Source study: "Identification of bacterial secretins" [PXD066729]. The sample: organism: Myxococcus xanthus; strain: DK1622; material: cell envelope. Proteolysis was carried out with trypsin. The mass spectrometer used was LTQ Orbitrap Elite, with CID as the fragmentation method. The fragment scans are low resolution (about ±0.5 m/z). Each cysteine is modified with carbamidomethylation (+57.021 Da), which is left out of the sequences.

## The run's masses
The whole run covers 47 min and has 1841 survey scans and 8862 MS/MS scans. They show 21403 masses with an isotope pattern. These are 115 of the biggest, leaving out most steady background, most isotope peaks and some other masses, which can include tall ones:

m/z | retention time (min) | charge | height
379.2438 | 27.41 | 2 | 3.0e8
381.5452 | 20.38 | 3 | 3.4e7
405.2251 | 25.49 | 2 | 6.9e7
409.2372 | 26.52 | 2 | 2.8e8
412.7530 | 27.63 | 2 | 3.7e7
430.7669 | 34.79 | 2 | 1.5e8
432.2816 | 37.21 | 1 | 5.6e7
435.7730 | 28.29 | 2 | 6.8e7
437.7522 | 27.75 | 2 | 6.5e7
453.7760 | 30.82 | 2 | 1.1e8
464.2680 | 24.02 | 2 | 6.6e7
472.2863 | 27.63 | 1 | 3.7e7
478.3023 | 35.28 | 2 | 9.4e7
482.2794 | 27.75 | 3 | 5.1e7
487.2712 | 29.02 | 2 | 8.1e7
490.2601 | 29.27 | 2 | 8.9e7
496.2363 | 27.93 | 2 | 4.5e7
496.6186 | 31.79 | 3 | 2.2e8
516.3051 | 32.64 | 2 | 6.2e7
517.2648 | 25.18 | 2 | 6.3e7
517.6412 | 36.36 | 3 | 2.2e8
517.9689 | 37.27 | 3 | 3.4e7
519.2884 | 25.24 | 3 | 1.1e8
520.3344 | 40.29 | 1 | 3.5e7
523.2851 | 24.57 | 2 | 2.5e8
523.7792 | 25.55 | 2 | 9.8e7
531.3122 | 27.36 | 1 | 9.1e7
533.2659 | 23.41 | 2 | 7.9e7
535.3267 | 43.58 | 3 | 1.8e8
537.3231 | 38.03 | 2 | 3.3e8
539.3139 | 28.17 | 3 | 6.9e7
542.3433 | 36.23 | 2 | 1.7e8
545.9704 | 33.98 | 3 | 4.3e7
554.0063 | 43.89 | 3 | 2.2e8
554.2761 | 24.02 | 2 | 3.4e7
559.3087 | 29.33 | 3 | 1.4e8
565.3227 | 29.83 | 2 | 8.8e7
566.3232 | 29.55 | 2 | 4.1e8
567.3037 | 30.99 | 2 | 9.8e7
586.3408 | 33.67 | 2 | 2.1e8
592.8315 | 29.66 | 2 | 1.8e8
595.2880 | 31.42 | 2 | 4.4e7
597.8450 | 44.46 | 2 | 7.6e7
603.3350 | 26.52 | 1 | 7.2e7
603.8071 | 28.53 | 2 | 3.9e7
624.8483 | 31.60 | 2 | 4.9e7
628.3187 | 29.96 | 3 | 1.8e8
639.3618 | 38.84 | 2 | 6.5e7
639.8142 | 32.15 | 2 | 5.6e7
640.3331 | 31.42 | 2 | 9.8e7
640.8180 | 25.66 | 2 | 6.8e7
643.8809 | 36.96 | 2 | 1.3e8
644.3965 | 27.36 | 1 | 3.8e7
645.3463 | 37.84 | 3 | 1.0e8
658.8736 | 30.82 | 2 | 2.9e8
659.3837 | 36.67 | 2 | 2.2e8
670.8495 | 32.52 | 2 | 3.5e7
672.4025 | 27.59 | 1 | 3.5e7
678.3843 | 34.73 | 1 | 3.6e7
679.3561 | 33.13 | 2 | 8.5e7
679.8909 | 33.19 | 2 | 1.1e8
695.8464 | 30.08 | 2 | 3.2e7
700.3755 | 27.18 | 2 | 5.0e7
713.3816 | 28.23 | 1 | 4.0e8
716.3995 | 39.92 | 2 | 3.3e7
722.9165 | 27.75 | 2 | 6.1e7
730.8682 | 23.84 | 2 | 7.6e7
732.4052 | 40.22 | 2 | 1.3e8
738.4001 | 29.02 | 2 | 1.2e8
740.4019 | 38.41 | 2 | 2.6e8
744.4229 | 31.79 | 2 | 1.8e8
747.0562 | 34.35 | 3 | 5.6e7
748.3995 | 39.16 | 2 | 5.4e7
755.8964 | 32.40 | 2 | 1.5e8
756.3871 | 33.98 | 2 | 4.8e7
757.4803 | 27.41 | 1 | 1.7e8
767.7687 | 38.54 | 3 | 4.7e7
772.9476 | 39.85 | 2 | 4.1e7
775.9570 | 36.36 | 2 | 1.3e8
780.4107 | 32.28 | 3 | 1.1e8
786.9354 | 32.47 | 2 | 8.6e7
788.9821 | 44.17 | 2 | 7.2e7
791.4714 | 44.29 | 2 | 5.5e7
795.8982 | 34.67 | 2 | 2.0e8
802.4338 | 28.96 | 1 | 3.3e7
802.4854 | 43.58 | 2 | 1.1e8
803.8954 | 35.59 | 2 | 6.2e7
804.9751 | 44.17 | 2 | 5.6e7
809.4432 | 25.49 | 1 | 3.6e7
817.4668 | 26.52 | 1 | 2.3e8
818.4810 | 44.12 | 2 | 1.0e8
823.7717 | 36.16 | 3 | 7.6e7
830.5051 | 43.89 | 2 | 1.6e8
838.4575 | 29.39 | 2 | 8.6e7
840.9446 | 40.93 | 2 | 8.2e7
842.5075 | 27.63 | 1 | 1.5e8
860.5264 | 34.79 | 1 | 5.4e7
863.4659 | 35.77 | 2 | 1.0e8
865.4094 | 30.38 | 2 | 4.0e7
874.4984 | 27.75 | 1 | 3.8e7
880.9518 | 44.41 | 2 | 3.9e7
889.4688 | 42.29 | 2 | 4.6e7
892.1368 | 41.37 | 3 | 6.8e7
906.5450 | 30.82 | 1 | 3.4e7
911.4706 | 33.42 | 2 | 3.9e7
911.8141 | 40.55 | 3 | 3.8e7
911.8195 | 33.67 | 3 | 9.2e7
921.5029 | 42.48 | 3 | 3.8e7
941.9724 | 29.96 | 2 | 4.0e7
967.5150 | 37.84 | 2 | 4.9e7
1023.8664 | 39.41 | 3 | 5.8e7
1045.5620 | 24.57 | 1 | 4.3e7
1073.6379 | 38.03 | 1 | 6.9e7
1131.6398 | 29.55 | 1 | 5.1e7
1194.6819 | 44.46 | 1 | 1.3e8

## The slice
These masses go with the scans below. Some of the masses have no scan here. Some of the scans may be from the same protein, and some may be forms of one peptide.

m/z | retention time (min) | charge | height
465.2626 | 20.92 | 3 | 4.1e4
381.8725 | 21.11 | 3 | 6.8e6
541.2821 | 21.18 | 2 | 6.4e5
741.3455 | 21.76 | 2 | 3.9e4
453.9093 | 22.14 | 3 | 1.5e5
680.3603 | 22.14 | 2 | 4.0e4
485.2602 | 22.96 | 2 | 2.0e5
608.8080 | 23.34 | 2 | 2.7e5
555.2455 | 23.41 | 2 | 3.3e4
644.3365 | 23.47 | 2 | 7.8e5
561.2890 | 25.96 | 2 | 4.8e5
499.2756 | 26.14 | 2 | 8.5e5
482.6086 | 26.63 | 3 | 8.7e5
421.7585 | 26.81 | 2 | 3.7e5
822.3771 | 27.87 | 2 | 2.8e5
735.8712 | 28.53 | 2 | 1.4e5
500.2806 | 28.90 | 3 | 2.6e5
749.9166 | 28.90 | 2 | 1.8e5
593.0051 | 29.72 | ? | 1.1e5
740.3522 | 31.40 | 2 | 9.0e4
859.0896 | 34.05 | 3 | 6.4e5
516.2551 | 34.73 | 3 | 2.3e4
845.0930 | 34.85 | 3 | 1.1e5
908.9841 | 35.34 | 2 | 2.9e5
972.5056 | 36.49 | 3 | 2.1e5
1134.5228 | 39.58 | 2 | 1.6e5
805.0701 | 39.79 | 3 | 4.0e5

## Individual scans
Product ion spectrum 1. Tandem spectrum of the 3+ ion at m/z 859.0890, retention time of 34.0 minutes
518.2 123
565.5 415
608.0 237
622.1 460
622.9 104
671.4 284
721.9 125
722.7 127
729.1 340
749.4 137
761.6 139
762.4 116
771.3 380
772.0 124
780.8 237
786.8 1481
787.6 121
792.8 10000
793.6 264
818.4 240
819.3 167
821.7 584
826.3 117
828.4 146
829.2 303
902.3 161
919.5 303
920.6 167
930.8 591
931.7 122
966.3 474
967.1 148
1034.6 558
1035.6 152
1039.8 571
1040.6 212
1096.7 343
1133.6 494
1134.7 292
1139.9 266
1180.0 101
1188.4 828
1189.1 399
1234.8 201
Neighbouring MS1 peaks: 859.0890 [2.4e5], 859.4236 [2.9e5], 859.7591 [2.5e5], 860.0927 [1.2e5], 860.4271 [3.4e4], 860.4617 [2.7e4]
First choice: LSPSLM(ox)AGFSAHNIVDTGNEELTR
Conf.: firm
Source protein: PorV/PorQ family protein (MXAN_1424, Q1DCE2, Myxococcus xanthus)
Peak assignments: 786.8 y22-H2O+++ or y22-NH3+++ | 792.8 y22+++ | 818.4 y7 | 919.5 y8 | 930.8 y17++ | 966.3 y18++ | 1034.6 y9 | 1035.6 y9 isotope | 1039.8 y19++ | 1133.6 y10 | 1134.7 y10 isotope | 1139.9 y21++ | 1188.4 y22++

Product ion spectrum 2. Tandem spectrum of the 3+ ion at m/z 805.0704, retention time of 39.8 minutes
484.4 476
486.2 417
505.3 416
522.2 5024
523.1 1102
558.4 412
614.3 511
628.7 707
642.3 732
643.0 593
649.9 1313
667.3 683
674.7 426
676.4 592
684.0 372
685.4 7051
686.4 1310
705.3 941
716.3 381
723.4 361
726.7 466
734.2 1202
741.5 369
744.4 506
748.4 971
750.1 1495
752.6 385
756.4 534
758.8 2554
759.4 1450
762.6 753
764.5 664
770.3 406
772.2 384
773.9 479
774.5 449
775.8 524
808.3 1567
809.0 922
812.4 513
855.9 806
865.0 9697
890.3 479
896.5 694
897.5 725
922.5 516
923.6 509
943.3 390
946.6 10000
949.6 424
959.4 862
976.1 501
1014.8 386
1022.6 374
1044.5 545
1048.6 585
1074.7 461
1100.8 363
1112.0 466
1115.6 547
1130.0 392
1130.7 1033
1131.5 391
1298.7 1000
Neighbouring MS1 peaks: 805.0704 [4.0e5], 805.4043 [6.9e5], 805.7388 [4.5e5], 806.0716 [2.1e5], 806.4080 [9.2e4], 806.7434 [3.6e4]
First choice: ALGLGTDAIM(ox)GNPAAM(ox)VLYPSYR
Conf.: good
Source protein: PorV/PorQ family protein (MXAN_1424, Q1DCE2, Myxococcus xanthus)
Peak assignments: 522.2 y4 | 523.1 y4 isotope | 614.3 b13++ | 649.9 b14++ | 685.4 y5 | 686.4 y5 isotope | 750.1 b16-H2O++ | 758.8 b16++ | 808.3 b17++ | 812.4 b9 | 855.9 b18-H2O++ | 865.0 b18++ | 897.5 y7 | 946.6 b19++ | 959.4 b10 | 1044.5 y8 | 1115.6 y9 | 1130.7 b12 | 1131.5 b12 isotope | 1298.7 b14

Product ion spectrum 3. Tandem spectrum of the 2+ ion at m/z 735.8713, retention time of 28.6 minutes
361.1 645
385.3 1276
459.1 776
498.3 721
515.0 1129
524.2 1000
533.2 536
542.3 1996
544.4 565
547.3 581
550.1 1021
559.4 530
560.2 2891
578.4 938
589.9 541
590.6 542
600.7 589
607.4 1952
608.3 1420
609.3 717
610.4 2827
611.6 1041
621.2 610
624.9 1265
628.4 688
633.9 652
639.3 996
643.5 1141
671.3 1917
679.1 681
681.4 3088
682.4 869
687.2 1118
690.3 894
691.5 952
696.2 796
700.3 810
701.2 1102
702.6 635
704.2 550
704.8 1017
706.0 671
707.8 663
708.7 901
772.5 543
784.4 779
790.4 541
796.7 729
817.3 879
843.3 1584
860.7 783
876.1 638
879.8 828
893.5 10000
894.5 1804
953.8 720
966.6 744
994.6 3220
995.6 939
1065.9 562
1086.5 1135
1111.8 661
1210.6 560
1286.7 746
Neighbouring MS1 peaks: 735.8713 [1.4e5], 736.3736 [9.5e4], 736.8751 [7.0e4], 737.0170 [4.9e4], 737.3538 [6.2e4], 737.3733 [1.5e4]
First choice: FGSGGATPDAPQPLR
Conf.: firm
Source protein: Alpha-2-macroglobulin (MXAN_2974, Q1D840, Myxococcus xanthus)
Peak assignments: 385.3 y3 | 459.1 b6-H2O | 560.2 b7-H2O | 578.4 b7 | 610.4 y5 | 611.6 y5 isotope | 624.9 y13-H2O++ | 633.9 y13++ | 681.4 y6 | 682.4 y6 isotope | 790.4 b9 | 843.3 b10-H2O | 893.5 y8 | 894.5 y8 isotope | 994.6 y9 | 995.6 y9 isotope | 1086.5 b12

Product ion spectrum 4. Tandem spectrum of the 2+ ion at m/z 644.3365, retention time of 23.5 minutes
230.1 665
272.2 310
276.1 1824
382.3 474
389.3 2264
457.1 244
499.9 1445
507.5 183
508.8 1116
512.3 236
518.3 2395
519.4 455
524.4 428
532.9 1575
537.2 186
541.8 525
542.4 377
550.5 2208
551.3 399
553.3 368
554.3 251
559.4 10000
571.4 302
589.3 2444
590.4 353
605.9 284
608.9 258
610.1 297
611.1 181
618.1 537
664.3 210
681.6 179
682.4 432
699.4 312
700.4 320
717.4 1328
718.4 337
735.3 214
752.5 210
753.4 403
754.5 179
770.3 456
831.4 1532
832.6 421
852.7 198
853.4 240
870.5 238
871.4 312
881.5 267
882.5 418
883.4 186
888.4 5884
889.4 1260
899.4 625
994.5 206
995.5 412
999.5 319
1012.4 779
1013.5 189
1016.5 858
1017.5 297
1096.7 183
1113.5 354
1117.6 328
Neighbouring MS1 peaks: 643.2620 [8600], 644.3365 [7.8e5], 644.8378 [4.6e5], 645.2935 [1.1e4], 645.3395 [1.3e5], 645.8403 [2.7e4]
First choice: GITQGNQAEITR
Conf.: firm
Source protein: Mce family protein (MXAN_3719, Q1D618, Myxococcus xanthus)
Peak assignments: 272.2 b3 | 276.1 y2 | 382.3 b4-H2O | 389.3 y3 | 457.1 b5 | 499.9 y9-H2O++ | 508.8 y9++ | 518.3 y4 | 519.4 y4 isotope | 550.5 y10-H2O++ | 553.3 b6-H2O | 559.4 y10++ | 589.3 y5 | 590.4 y5 isotope | 682.4 b7-NH3 | 700.4 y6-NH3 | 717.4 y6 | 718.4 y6 isotope | 753.4 b8-NH3 | 754.5 b8-NH3 isotope | 770.3 b8 | 831.4 y7 | 832.6 y7 isotope | 870.5 y8-H2O | 882.5 b9-NH3 | 883.4 b9-NH3 isotope | 888.4 y8 | 889.4 y8 isotope | 899.4 b9 | 994.5 b10-H2O | 995.5 b10-NH3 | 999.5 y9-NH3 | 1012.4 b10 | 1013.5 b10 isotope | 1016.5 y9 | 1017.5 y9 isotope | 1113.5 b11 | 1117.6 y10

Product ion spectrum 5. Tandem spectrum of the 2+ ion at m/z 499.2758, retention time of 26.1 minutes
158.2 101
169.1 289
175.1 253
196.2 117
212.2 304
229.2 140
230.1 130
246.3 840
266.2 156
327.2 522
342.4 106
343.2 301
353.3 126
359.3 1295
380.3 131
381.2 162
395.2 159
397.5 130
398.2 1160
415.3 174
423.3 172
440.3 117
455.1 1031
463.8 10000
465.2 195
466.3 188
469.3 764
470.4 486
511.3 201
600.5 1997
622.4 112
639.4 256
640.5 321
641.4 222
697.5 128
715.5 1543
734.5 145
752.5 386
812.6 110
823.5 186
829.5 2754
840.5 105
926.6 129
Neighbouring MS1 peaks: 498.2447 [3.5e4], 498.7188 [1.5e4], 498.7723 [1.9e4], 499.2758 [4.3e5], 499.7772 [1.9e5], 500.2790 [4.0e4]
First choice: APNDLQIAR
Conf.: firm
Source protein: Outer membrane protein beta-barrel domain-containing protein (MXAN_5809, Q1D077, Myxococcus xanthus)
Peak assignments: 169.1 b2 | 175.1 y1 | 246.3 y2 | 359.3 y3 | 398.2 b4 | 463.8 y8++ | 469.3 y4-H2O | 511.3 b5 | 600.5 y5 | 639.4 b6 | 715.5 y6 | 752.5 b7 | 829.5 y7

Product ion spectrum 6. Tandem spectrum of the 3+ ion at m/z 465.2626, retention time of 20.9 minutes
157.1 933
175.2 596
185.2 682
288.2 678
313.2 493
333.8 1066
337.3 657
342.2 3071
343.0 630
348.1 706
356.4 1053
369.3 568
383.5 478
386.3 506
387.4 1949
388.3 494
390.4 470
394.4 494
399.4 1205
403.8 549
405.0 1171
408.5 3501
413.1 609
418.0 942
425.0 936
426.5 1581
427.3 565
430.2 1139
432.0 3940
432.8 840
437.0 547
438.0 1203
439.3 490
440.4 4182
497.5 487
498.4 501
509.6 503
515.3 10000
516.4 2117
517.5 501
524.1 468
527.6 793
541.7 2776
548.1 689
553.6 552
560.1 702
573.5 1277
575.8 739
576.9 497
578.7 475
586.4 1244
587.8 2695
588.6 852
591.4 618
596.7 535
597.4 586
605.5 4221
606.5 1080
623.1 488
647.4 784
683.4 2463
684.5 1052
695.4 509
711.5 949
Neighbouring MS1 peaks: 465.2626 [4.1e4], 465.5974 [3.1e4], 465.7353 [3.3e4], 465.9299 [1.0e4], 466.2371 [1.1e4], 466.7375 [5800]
First choice: ALKHM(ox)NPAQVLR
Conf.: firm
Source protein: Putative K(+)-stimulated pyrophosphate-energized sodium pump (hppA, Q1DBQ0, Myxococcus xanthus)
Peak assignments: 175.2 y1 | 185.2 b2 | 288.2 y2 | 313.2 b3 | 342.2 y6++ | 356.4 b6++ | 369.3 y3-H2O | 387.4 y3 | 388.3 y3 isotope | 399.4 y7++ | 405.0 b7++ | 440.4 b8++ | 498.4 y4-NH3 | 515.3 y4 | 516.4 y4 isotope | 541.7 y9++ | 586.4 y5 | 597.4 b5 | 605.5 y10++ | 683.4 y6 | 684.5 y6 isotope | 711.5 b6

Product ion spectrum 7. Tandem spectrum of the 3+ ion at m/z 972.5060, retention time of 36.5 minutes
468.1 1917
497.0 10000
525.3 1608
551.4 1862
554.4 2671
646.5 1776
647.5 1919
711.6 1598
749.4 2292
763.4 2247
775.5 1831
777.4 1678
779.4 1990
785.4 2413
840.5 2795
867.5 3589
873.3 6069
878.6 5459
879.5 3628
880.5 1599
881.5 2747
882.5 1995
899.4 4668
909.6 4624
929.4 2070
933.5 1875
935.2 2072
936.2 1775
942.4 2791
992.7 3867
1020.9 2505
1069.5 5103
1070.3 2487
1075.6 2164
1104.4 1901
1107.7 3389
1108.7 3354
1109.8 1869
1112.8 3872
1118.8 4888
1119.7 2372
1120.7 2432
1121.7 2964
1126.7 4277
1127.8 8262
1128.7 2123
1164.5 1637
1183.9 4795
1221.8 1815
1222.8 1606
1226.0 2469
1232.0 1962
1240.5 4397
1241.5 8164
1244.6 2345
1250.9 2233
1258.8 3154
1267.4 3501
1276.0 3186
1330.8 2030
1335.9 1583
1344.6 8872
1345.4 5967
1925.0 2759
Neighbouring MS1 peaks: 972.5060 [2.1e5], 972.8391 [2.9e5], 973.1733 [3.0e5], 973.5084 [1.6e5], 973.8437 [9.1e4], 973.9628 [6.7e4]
First choice: VVEIVGAPPTIDVGSTTMGVNVDQEFIK
Conf.: tentative
Source protein: TonB-dependent transporter Oar (oar, P38370, Myxococcus xanthus), if the peptide is right
Peak assignments: 497.0 y8++ | 647.5 y5-NH3 | 779.4 y6 | 785.4 y14++ | 878.6 y7 | 879.5 y7 isotope | 992.7 y8 | 1069.5 b22++ | 1126.7 b23++

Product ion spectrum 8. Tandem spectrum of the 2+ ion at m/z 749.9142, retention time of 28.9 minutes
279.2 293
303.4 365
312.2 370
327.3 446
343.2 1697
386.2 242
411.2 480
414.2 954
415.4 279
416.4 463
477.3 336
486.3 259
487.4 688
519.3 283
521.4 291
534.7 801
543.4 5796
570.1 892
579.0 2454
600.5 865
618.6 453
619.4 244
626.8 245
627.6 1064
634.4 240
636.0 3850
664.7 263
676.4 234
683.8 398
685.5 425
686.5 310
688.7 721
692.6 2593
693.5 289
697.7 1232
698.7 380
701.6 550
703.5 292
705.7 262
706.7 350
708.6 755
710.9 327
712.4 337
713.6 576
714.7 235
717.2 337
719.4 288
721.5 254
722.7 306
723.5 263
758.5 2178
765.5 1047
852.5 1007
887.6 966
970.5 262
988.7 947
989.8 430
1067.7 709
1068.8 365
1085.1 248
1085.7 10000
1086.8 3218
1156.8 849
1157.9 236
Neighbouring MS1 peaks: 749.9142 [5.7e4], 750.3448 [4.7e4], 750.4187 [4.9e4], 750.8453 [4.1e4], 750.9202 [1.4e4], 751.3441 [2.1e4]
First choice: DINAPTEGTLALKR
Conf.: firm
Source protein: Signal peptide peptidase SppA, 36K type (sppA, Q1D9H3, Myxococcus xanthus)
Peak assignments: 303.4 y2 | 343.2 b3 | 386.2 a4 | 414.2 b4 | 415.4 b4 isotope | 416.4 y3 | 487.4 y4 | 543.4 y10++ | 570.1 y11-H2O++ | 579.0 y11++ | 600.5 y5 | 636.0 y12++ | 692.6 y13++ | 701.6 y6 | 758.5 y7 | 887.6 y8 | 988.7 y9 | 989.8 y9 isotope | 1067.7 y10-H2O | 1085.7 y10 | 1086.8 y10 isotope | 1156.8 y11 | 1157.9 y11 isotope

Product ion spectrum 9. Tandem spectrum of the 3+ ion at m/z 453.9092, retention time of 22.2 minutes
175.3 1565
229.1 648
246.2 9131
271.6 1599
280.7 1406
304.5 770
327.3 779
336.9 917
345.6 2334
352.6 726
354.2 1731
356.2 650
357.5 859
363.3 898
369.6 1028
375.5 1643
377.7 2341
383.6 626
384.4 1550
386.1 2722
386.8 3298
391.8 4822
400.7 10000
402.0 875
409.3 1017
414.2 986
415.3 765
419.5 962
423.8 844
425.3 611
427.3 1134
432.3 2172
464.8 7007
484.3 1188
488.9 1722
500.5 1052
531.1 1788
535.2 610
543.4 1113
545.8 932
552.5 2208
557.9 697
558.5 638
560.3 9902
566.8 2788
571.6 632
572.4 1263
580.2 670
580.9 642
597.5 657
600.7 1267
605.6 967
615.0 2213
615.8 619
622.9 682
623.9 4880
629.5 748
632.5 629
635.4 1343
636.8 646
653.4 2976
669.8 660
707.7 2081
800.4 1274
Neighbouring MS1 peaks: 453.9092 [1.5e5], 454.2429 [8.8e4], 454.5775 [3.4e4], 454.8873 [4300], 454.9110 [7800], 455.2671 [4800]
First choice: LNRPATFQGEAR
Conf.: firm
Source protein: Alpha-2-macroglobulin (MXAN_2974, Q1D840, Myxococcus xanthus)
Peak assignments: 175.3 y1 | 246.2 y2 | 327.3 b6++ | 354.2 y6++ | 375.5 y3 | 384.4 b3 | 391.8 b7-H2O++ | 400.7 b7++ | 432.3 y4 | 464.8 b8++ | 488.9 y9++ | 543.4 y5-NH3 | 552.5 b5 | 560.3 y5 | 566.8 y10++ | 623.9 y11++ | 653.4 b6 | 707.7 y6 | 800.4 b7

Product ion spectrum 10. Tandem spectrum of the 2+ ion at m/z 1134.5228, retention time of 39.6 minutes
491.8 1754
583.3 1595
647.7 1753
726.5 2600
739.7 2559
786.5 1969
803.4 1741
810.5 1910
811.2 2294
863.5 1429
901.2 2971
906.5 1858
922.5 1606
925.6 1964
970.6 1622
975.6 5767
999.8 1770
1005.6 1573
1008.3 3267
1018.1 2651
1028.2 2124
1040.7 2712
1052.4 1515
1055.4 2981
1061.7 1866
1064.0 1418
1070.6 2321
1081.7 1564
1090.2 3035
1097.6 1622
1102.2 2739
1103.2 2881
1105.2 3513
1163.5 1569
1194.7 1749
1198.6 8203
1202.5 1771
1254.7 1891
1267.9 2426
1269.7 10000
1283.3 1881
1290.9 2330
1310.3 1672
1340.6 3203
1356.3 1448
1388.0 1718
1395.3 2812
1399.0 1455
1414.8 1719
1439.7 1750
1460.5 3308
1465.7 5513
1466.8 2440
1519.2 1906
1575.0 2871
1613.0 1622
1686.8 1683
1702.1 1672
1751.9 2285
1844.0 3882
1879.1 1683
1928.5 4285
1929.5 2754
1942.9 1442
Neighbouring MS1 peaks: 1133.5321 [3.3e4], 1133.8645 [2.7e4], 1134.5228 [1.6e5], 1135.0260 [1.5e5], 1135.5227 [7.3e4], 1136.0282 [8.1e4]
First choice: FGNPTGDNPVASADADFQAFAR
Conf.: good
Source protein: Outer membrane protein beta-barrel domain-containing protein (MXAN_5809, Q1D077, Myxococcus xanthus)
Peak assignments: 739.7 y6 | 786.5 b8-NH3 | 803.4 b8 | 925.6 y8 | 975.6 y19++ | 999.8 b10 | 1040.7 y9 | 1070.6 b11 | 1198.6 y11 | 1269.7 y12 | 1414.8 b15 | 1465.7 y14 | 1466.8 y14 isotope | 1751.9 y17

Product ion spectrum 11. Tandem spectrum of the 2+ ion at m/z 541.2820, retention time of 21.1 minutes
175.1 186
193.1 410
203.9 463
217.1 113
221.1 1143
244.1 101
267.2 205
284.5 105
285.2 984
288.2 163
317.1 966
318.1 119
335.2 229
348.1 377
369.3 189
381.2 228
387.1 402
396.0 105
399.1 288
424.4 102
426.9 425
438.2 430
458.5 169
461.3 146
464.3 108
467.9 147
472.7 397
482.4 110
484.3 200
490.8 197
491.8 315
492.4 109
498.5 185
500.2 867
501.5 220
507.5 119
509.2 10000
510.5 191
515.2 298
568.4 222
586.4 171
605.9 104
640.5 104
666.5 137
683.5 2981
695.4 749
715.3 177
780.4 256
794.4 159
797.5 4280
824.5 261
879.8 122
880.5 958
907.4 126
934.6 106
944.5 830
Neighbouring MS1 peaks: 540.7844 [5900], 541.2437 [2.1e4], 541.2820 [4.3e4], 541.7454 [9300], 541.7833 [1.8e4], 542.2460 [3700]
Compared with scan 6, the neutral mass is about 312.22 Da lighter. Shared peaks include scan 6's y3, y4 and y6. Moved by the same mass: that scan's b5 to 285.2 (b2 here), b6 to 399.1 (b3 here).
First choice: HM(ox)NPAQVLR
Conf.: firm
Source protein: Putative K(+)-stimulated pyrophosphate-energized sodium pump (hppA, Q1DBQ0, Myxococcus xanthus)
Peak assignments: 267.2 b2-H2O | 285.2 b2 | 381.2 b3-H2O | 387.1 y3 | 399.1 b3 | 472.7 y8++ | 515.2 y4 | 568.4 y5-H2O | 683.5 y6 | 695.4 b6 | 780.4 y7-NH3 | 797.5 y7 | 944.5 y8

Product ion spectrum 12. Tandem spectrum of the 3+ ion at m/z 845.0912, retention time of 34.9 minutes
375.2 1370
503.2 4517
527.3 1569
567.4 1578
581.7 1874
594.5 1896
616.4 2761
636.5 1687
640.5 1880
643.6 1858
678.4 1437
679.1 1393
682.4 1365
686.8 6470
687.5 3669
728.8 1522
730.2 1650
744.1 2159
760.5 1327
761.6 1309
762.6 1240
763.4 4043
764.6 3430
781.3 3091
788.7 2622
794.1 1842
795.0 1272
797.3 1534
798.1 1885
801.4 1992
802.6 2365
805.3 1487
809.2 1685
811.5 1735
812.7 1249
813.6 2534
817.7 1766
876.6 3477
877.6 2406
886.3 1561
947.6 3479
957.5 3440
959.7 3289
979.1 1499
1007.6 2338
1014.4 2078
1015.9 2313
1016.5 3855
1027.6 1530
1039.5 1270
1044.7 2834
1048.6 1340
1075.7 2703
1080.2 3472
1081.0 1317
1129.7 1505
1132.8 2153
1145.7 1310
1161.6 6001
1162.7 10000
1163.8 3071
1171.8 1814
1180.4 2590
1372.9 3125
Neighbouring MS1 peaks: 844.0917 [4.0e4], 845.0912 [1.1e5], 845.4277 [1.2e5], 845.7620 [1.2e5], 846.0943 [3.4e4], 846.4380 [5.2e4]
First choice: ASAHLSSM(diox)GVGMPISQALM(ox)LGATVR
Conf.: tentative
Next best: ASAHLSSMGVGM(diox)PISQALM(ox)LGATVR [speculative]
Source protein: PorV/PorQ family protein (MXAN_1424, Q1DCE2, Myxococcus xanthus)
Peak assignments (top candidate): 375.2 y3 | 503.2 y5 | 567.4 b6 | 616.4 y6 | 686.8 b14++ or y13++ | 730.2 b15++ | 763.4 y7 | 781.3 y15++ | 794.1 b16++ | 876.6 y8 | 877.6 y8 isotope | 886.3 b18++ | 947.6 y9 | 959.7 b19++ | 1027.6 y20++ | 1044.7 b21++ | 1075.7 y10 or y21-NH3++ | 1080.2 b22++ | 1161.6 b12 | 1162.7 y11 | 1163.8 y11 isotope | 1180.4 b24++ | 1372.9 y13

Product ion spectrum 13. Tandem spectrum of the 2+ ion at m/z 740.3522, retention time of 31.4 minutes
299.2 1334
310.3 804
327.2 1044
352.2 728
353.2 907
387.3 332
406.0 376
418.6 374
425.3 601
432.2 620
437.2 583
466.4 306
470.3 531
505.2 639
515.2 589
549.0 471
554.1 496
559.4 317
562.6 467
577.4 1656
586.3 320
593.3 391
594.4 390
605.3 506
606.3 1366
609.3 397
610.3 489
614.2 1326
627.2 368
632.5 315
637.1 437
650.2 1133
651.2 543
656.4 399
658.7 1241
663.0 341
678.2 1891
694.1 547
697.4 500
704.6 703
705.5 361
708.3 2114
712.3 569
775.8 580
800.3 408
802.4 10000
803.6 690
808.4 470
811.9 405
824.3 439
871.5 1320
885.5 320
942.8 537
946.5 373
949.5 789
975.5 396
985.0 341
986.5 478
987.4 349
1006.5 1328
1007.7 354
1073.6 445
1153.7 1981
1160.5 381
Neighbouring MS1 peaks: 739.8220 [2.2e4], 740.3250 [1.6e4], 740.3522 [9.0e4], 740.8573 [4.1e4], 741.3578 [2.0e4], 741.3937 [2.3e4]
First choice: YYFGM(ox)PVTSGSVR
Conf.: firm
Source protein: Alpha-2-macroglobulin (MXAN_2974, Q1D840, Myxococcus xanthus)
Peak assignments: 299.2 a2 | 327.2 b2 | 353.2 y7++ | 505.2 y5 | 577.4 y11++ | 606.3 y6 | 650.2 a5 | 658.7 y12++ | 678.2 b5 | 802.4 y8 | 803.6 y8 isotope | 949.5 y9 | 975.5 b8 | 1006.5 y10 | 1007.7 y10 isotope | 1153.7 y11

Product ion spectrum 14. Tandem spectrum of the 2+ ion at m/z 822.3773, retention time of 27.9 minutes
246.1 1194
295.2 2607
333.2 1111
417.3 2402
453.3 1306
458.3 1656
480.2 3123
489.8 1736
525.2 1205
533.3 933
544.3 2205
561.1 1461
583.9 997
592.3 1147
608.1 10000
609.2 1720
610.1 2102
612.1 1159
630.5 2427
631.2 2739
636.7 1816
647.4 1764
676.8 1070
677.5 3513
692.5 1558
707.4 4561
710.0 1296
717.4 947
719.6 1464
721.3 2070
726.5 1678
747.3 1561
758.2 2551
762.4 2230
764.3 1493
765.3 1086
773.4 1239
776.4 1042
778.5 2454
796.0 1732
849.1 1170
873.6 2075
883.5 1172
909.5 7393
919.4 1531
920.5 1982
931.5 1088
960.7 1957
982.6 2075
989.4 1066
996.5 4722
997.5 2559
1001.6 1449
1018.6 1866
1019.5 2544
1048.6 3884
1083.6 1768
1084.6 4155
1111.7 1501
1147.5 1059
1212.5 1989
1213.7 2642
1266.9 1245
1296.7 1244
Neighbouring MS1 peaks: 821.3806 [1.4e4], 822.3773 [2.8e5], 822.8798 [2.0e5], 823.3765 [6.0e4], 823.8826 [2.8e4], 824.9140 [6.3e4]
First choice: DSAGTESSTTVQFSAR
Conf.: firm
Source protein: Peptidase, M36 (Fungalysin) family (MXAN_3564, Q1D6G9, Myxococcus xanthus)
Peak assignments: 246.1 y2 or a3 | 333.2 y3 | 480.2 y4 | 561.1 b6 | 608.1 y5 | 609.2 y5 isotope | 707.4 y6 | 721.3 y14++ | 909.5 y8 | 996.5 y9 | 997.5 y9 isotope | 1083.6 y10 | 1147.5 b12-NH3 | 1212.5 y11

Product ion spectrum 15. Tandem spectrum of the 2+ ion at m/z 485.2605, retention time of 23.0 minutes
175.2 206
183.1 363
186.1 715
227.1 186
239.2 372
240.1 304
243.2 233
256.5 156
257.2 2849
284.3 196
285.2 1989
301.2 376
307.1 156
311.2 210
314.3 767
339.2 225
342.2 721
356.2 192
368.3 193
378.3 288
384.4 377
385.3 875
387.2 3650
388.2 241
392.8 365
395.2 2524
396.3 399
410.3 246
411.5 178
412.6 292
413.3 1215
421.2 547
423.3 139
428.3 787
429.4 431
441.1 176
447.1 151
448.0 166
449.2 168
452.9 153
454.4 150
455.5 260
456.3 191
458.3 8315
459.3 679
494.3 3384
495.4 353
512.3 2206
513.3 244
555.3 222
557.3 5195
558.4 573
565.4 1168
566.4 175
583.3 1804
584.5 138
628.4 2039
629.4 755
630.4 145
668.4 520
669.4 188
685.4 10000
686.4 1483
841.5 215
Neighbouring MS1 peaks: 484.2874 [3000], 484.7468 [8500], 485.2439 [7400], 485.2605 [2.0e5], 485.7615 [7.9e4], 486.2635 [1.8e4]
First choice: GAGVGAVAPDR
Conf.: firm
Source protein: Peptidase, M36 (Fungalysin) family (MXAN_3564, Q1D6G9, Myxococcus xanthus)
Peak assignments: 175.2 y1 | 186.1 b3 | 257.2 a4 | 285.2 b4 | 314.3 a5 | 342.2 b5 | 385.3 a6 | 387.2 y3 | 388.2 y3 isotope | 392.8 y8++ | 395.2 b6-H2O | 396.3 b6-H2O isotope | 413.3 b6 | 421.2 y9++ | 458.3 y4 | 459.3 y4 isotope | 494.3 b7-H2O | 495.4 b7-H2O isotope | 512.3 b7 | 513.3 b7 isotope | 557.3 y5 | 558.4 y5 isotope | 565.4 b8-H2O | 566.4 b8-H2O isotope | 583.3 b8 | 584.5 b8 isotope | 628.4 y6 | 629.4 y6 isotope | 668.4 y7-NH3 | 669.4 y7-NH3 isotope | 685.4 y7 | 686.4 y7 isotope | 841.5 y9

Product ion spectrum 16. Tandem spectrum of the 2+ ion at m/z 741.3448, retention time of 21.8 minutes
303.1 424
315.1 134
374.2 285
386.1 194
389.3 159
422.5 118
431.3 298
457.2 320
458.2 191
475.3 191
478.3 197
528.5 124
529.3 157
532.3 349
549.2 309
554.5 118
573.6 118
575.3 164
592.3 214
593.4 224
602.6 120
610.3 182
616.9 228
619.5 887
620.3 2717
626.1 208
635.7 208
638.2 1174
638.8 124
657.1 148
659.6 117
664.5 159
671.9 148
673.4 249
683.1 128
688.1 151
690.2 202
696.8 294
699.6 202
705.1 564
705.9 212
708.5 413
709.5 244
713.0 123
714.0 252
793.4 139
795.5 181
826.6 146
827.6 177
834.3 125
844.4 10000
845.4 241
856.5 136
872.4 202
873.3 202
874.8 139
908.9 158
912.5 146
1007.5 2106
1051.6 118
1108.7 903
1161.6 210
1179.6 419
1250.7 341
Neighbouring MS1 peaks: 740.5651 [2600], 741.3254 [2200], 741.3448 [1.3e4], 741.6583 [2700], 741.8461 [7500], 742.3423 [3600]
First choice: ACAATYPQSTGAQR
Conf.: firm
Source protein: Alpha-2-macroglobulin (MXAN_2974, Q1D840, Myxococcus xanthus)
Peak assignments: 431.3 y4 | 457.2 b5-H2O | 532.3 y5 | 616.9 y12-H2O++ | 619.5 y6 | 620.3 b6-H2O | 638.2 b6 | 844.4 y8 | 1007.5 y9 | 1108.7 y10 | 1250.7 y12

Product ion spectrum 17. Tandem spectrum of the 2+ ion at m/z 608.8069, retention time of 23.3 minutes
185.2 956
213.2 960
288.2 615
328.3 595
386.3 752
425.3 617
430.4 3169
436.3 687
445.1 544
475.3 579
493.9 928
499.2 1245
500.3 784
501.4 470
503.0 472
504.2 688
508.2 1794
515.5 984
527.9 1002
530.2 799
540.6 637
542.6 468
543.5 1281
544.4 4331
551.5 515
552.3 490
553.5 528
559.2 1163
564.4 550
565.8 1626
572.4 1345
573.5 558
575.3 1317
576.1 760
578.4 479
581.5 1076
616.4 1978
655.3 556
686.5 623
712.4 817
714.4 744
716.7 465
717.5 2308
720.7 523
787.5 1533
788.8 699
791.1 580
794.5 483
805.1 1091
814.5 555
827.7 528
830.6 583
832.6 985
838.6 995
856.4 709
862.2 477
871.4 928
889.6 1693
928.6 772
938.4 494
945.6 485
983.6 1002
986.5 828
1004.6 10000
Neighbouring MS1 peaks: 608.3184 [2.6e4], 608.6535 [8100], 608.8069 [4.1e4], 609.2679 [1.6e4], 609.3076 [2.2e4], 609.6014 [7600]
First choice: LVDGDTGEPVSK
Conf.: firm
Source protein: Alpha-2-macroglobulin (MXAN_2974, Q1D840, Myxococcus xanthus)
Peak assignments: 185.2 a2 | 213.2 b2 | 328.3 b3 | 430.4 y4 | 493.9 y10-H2O++ | 500.3 b5 | 503.0 y10++ | 543.5 y11-H2O++ | 616.4 y6 | 717.5 y7 | 787.5 b8 | 814.5 y8-H2O | 832.6 y8 | 889.6 y9 | 983.6 b10 | 986.5 y10-H2O | 1004.6 y10

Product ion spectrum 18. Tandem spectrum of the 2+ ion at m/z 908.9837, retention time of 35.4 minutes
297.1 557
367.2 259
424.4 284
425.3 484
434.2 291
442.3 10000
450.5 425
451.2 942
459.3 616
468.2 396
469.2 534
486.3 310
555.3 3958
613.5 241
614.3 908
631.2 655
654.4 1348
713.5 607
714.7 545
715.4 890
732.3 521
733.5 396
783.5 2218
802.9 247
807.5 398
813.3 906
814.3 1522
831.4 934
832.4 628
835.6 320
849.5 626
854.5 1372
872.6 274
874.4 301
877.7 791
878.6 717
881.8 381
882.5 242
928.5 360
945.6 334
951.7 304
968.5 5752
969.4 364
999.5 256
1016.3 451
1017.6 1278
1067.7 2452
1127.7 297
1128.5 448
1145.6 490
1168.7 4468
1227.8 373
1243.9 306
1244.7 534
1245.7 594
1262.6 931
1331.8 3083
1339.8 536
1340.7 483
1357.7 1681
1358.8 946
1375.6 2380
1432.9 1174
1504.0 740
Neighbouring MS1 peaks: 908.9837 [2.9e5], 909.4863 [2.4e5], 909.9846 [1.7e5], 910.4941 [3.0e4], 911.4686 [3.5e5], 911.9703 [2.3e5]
First choice: QGQATYTVNAEVIPGLR
Conf.: firm
Source protein: Signal peptide peptidase SppA, 36K type (sppA, Q1D9H3, Myxococcus xanthus)
Peak assignments: 297.1 b3-NH3 | 367.2 b4-H2O | 425.3 y4-NH3 | 442.3 y4 | 468.2 b5-H2O | 469.2 b5-NH3 | 486.3 b5 | 555.3 y5 | 631.2 b6-H2O | 654.4 y6 | 732.3 b7-H2O | 783.5 y7 | 831.4 b8-H2O | 849.5 b8 | 854.5 y8 | 968.5 y9 | 969.4 y9 isotope | 1017.6 b10-NH3 | 1067.7 y10 | 1145.6 b11-H2O | 1168.7 y11 | 1244.7 b12-H2O | 1245.7 b12-NH3 | 1262.6 b12 | 1331.8 y12 | 1357.7 b13-H2O | 1358.8 b13-H2O isotope | 1375.6 b13 | 1432.9 y13

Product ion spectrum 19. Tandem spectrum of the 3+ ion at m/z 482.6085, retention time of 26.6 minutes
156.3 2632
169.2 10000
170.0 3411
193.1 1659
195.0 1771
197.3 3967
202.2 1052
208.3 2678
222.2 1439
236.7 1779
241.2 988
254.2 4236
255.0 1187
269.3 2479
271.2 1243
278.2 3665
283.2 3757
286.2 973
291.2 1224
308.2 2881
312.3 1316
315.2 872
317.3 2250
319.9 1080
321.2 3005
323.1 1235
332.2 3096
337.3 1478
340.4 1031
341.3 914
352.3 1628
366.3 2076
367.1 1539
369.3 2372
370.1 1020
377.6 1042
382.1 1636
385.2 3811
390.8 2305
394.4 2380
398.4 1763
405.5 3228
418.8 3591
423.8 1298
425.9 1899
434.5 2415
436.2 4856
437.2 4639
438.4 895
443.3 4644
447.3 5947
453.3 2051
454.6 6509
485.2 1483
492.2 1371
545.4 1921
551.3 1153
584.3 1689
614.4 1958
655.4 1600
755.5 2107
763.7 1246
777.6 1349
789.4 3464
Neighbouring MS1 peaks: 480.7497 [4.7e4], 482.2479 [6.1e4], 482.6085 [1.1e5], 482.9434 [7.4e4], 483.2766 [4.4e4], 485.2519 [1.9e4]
First choice: unidentified

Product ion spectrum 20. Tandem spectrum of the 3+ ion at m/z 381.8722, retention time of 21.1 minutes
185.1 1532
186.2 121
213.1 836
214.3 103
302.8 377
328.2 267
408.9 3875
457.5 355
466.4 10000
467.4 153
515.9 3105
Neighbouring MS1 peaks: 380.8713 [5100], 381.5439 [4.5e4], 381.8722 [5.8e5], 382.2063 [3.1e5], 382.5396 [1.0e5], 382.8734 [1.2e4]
First choice: IVVGPEESGTR
Conf.: good
Source protein: TRAP transporter solute receptor, TAXI family (MXAN_2274, Q1DA28, Myxococcus xanthus)
Peak assignments: 185.1 a2 | 213.1 b2 | 457.5 y9-H2O++ | 466.4 y9++ or b5 | 515.9 y10++

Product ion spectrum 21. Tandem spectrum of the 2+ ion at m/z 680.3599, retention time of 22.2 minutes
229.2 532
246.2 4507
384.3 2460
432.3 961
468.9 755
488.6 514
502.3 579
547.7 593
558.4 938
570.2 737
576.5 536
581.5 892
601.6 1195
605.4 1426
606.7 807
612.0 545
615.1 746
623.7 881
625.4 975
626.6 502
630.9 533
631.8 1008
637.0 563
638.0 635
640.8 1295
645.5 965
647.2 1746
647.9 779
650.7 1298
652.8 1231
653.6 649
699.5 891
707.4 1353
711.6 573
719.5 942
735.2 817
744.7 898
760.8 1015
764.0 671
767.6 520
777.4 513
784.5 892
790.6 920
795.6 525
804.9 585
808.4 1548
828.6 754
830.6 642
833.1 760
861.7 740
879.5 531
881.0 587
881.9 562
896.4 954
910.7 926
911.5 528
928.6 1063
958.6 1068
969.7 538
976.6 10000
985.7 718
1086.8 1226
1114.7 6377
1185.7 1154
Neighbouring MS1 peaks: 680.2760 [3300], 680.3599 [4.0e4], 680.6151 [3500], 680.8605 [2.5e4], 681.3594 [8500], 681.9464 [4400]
Same neutral mass as scan 9, at another charge and at about the same time. Shared peaks include that scan's b3, y2, y4 and y6.
First choice: LNRPATFQGEAR
Conf.: firm
Source protein: Alpha-2-macroglobulin (MXAN_2974, Q1D840, Myxococcus xanthus)
Peak assignments: 229.2 y2-NH3 | 246.2 y2 | 384.3 b3 | 432.3 y4 | 625.4 a6 | 707.4 y6 | 808.4 y7 | 879.5 y8 | 928.6 b8 | 958.6 y9-H2O | 976.6 y9 | 985.7 b9 | 1114.7 b10 | 1185.7 b11

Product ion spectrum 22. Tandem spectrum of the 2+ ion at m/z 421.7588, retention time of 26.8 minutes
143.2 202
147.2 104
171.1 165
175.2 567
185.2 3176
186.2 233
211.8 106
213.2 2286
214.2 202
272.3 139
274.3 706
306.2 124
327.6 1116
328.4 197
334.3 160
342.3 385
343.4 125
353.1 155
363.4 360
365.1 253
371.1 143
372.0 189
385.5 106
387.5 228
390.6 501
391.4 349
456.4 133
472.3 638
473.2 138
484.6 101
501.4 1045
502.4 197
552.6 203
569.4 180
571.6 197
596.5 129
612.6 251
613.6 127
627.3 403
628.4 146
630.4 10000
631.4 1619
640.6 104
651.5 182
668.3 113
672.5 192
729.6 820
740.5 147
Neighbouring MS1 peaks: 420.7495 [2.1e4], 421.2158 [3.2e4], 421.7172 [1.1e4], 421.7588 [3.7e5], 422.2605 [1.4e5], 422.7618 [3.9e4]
First choice: IVENLVR
Conf.: firm
Source protein: Mce family protein (MXAN_3719, Q1D618, Myxococcus xanthus)
Peak assignments: 175.2 y1 | 185.2 a2 | 213.2 b2 | 274.3 y2 | 342.3 b3 | 387.5 y3 | 501.4 y4 | 502.4 y4 isotope | 552.6 b5-NH3 | 612.6 y5-H2O | 613.6 y5-H2O isotope | 630.4 y5 | 631.4 y5 isotope | 729.6 y6

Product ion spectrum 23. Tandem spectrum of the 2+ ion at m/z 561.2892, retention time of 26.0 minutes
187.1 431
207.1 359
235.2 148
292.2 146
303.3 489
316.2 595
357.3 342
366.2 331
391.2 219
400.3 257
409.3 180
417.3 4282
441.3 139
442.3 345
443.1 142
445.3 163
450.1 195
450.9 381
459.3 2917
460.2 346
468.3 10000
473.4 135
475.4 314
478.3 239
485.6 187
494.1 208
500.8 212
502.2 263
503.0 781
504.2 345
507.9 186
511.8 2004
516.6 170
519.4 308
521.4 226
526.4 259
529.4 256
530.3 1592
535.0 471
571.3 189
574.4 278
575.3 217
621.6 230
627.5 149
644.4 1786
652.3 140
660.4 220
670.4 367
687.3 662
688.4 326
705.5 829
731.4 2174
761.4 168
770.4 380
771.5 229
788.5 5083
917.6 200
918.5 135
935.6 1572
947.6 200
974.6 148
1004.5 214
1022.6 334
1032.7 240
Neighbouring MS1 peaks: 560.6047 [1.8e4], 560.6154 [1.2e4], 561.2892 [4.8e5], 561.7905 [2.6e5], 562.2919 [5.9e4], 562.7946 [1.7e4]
First choice: VSFGSNINQR
Conf.: firm
Source protein: Outer membrane protein beta-barrel domain-containing protein (MXAN_5809, Q1D077, Myxococcus xanthus)
Peak assignments: 187.1 b2 | 303.3 y2 | 316.2 b3-H2O | 391.2 b4 | 400.3 y3-NH3 | 417.3 y3 | 459.3 y8-H2O++ | 468.3 y8++ | 478.3 b5 | 511.8 y9++ | 530.3 y4 | 574.4 b6-H2O | 644.4 y5 | 687.3 b7-H2O | 705.5 b7 | 731.4 y6 | 770.4 y7-H2O | 788.5 y7 | 935.6 y8 | 947.6 b9 | 1004.5 y9-H2O | 1022.6 y9

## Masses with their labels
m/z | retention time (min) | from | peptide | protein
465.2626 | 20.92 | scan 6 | ALKHM(ox)NPAQVLR | hppA
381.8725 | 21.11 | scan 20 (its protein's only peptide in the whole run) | IVVGPEESGTR | TRAP transporter solute receptor, TAXI family (Q1DA28) (rests on one peptide)
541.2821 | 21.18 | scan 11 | HM(ox)NPAQVLR | hppA
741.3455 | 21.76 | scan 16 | ACAATYPQSTGAQR | Alpha-2-macroglobulin (Q1D840)
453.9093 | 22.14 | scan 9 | LNRPATFQGEAR | Alpha-2-macroglobulin (Q1D840)
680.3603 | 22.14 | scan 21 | LNRPATFQGEAR | Alpha-2-macroglobulin (Q1D840)
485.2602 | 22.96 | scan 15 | GAGVGAVAPDR | Peptidase, M36 (Fungalysin) family (Q1D6G9)
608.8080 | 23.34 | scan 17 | LVDGDTGEPVSK | Alpha-2-macroglobulin (Q1D840)
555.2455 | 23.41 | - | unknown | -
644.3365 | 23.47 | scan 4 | GITQGNQAEITR | Mce family protein (Q1D618)
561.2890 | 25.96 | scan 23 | VSFGSNINQR | Outer membrane protein beta-barrel domain-containing protein (Q1D077)
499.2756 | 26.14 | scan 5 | APNDLQIAR | Outer membrane protein beta-barrel domain-containing protein (Q1D077)
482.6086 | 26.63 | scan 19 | unknown | -
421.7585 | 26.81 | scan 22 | IVENLVR | Mce family protein (Q1D618)
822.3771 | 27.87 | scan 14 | DSAGTESSTTVQFSAR | Peptidase, M36 (Fungalysin) family (Q1D6G9)
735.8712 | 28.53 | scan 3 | FGSGGATPDAPQPLR | Alpha-2-macroglobulin (Q1D840)
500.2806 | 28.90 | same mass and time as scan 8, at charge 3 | DINAPTEGTLALKR | sppA
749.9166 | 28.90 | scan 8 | DINAPTEGTLALKR | sppA
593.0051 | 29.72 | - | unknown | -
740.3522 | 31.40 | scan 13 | YYFGM(ox)PVTSGSVR | Alpha-2-macroglobulin (Q1D840)
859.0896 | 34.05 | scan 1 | LSPSLM(ox)AGFSAHNIVDTGNEELTR | PorV/PorQ family protein (Q1DCE2)
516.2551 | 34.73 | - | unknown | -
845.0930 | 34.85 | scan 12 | ASAHLSSM(diox)GVGMPISQALM(ox)LGATVR (site uncertain) | PorV/PorQ family protein (Q1DCE2)
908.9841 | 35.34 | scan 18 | QGQATYTVNAEVIPGLR | sppA
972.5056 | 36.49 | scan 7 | VVEIVGAPPTIDVGSTTMGVNVDQEFIK (uncertain) | oar, if the peptide is right
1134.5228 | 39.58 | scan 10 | FGNPTGDNPVASADADFQAFAR | Outer membrane protein beta-barrel domain-containing protein (Q1D077)
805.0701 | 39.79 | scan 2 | ALGLGTDAIM(ox)GNPAAM(ox)VLYPSYR | PorV/PorQ family protein (Q1DCE2)

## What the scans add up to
- Scans 1, 2 and 12: 3 peptides of PorV/PorQ family protein (MXAN_1424, Q1DCE2, Myxococcus xanthus). These scans cover residues 42-64, 110-134 and 158-181 of its 282 residues.
- Scans 3, 9, 13, 16, 17 and 21: 5 peptides of Alpha-2-macroglobulin (MXAN_2974, Q1D840, Myxococcus xanthus). These scans cover residues 335-348, 497-508, 694-718 and 1226-1240 of its 2008 residues.
- Scans 4 and 22: 2 peptides of Mce family protein (MXAN_3719, Q1D618, Myxococcus xanthus). These scans cover residues 172-178 and 210-221 of its 509 residues.
- Scans 5, 10 and 23: 3 peptides of Outer membrane protein beta-barrel domain-containing protein (MXAN_5809, Q1D077, Myxococcus xanthus). These scans cover residues 25-55 and 239-248 of its 301 residues.
- Scans 6 and 11: 2 peptides of Putative K(+)-stimulated pyrophosphate-energized sodium pump (hppA, Q1DBQ0, Myxococcus xanthus). These scans cover residues 297-308 of its 692 residues.
- Scans 8 and 18: 2 peptides of Signal peptide peptidase SppA, 36K type (sppA, Q1D9H3, Myxococcus xanthus). These scans cover residues 167-180 and 210-226 of its 832 residues.
- Scans 14 and 15: 2 peptides of Peptidase, M36 (Fungalysin) family (MXAN_3564, Q1D6G9, Myxococcus xanthus). These scans cover residues 840-850 and 1731-1746 of its 1780 residues.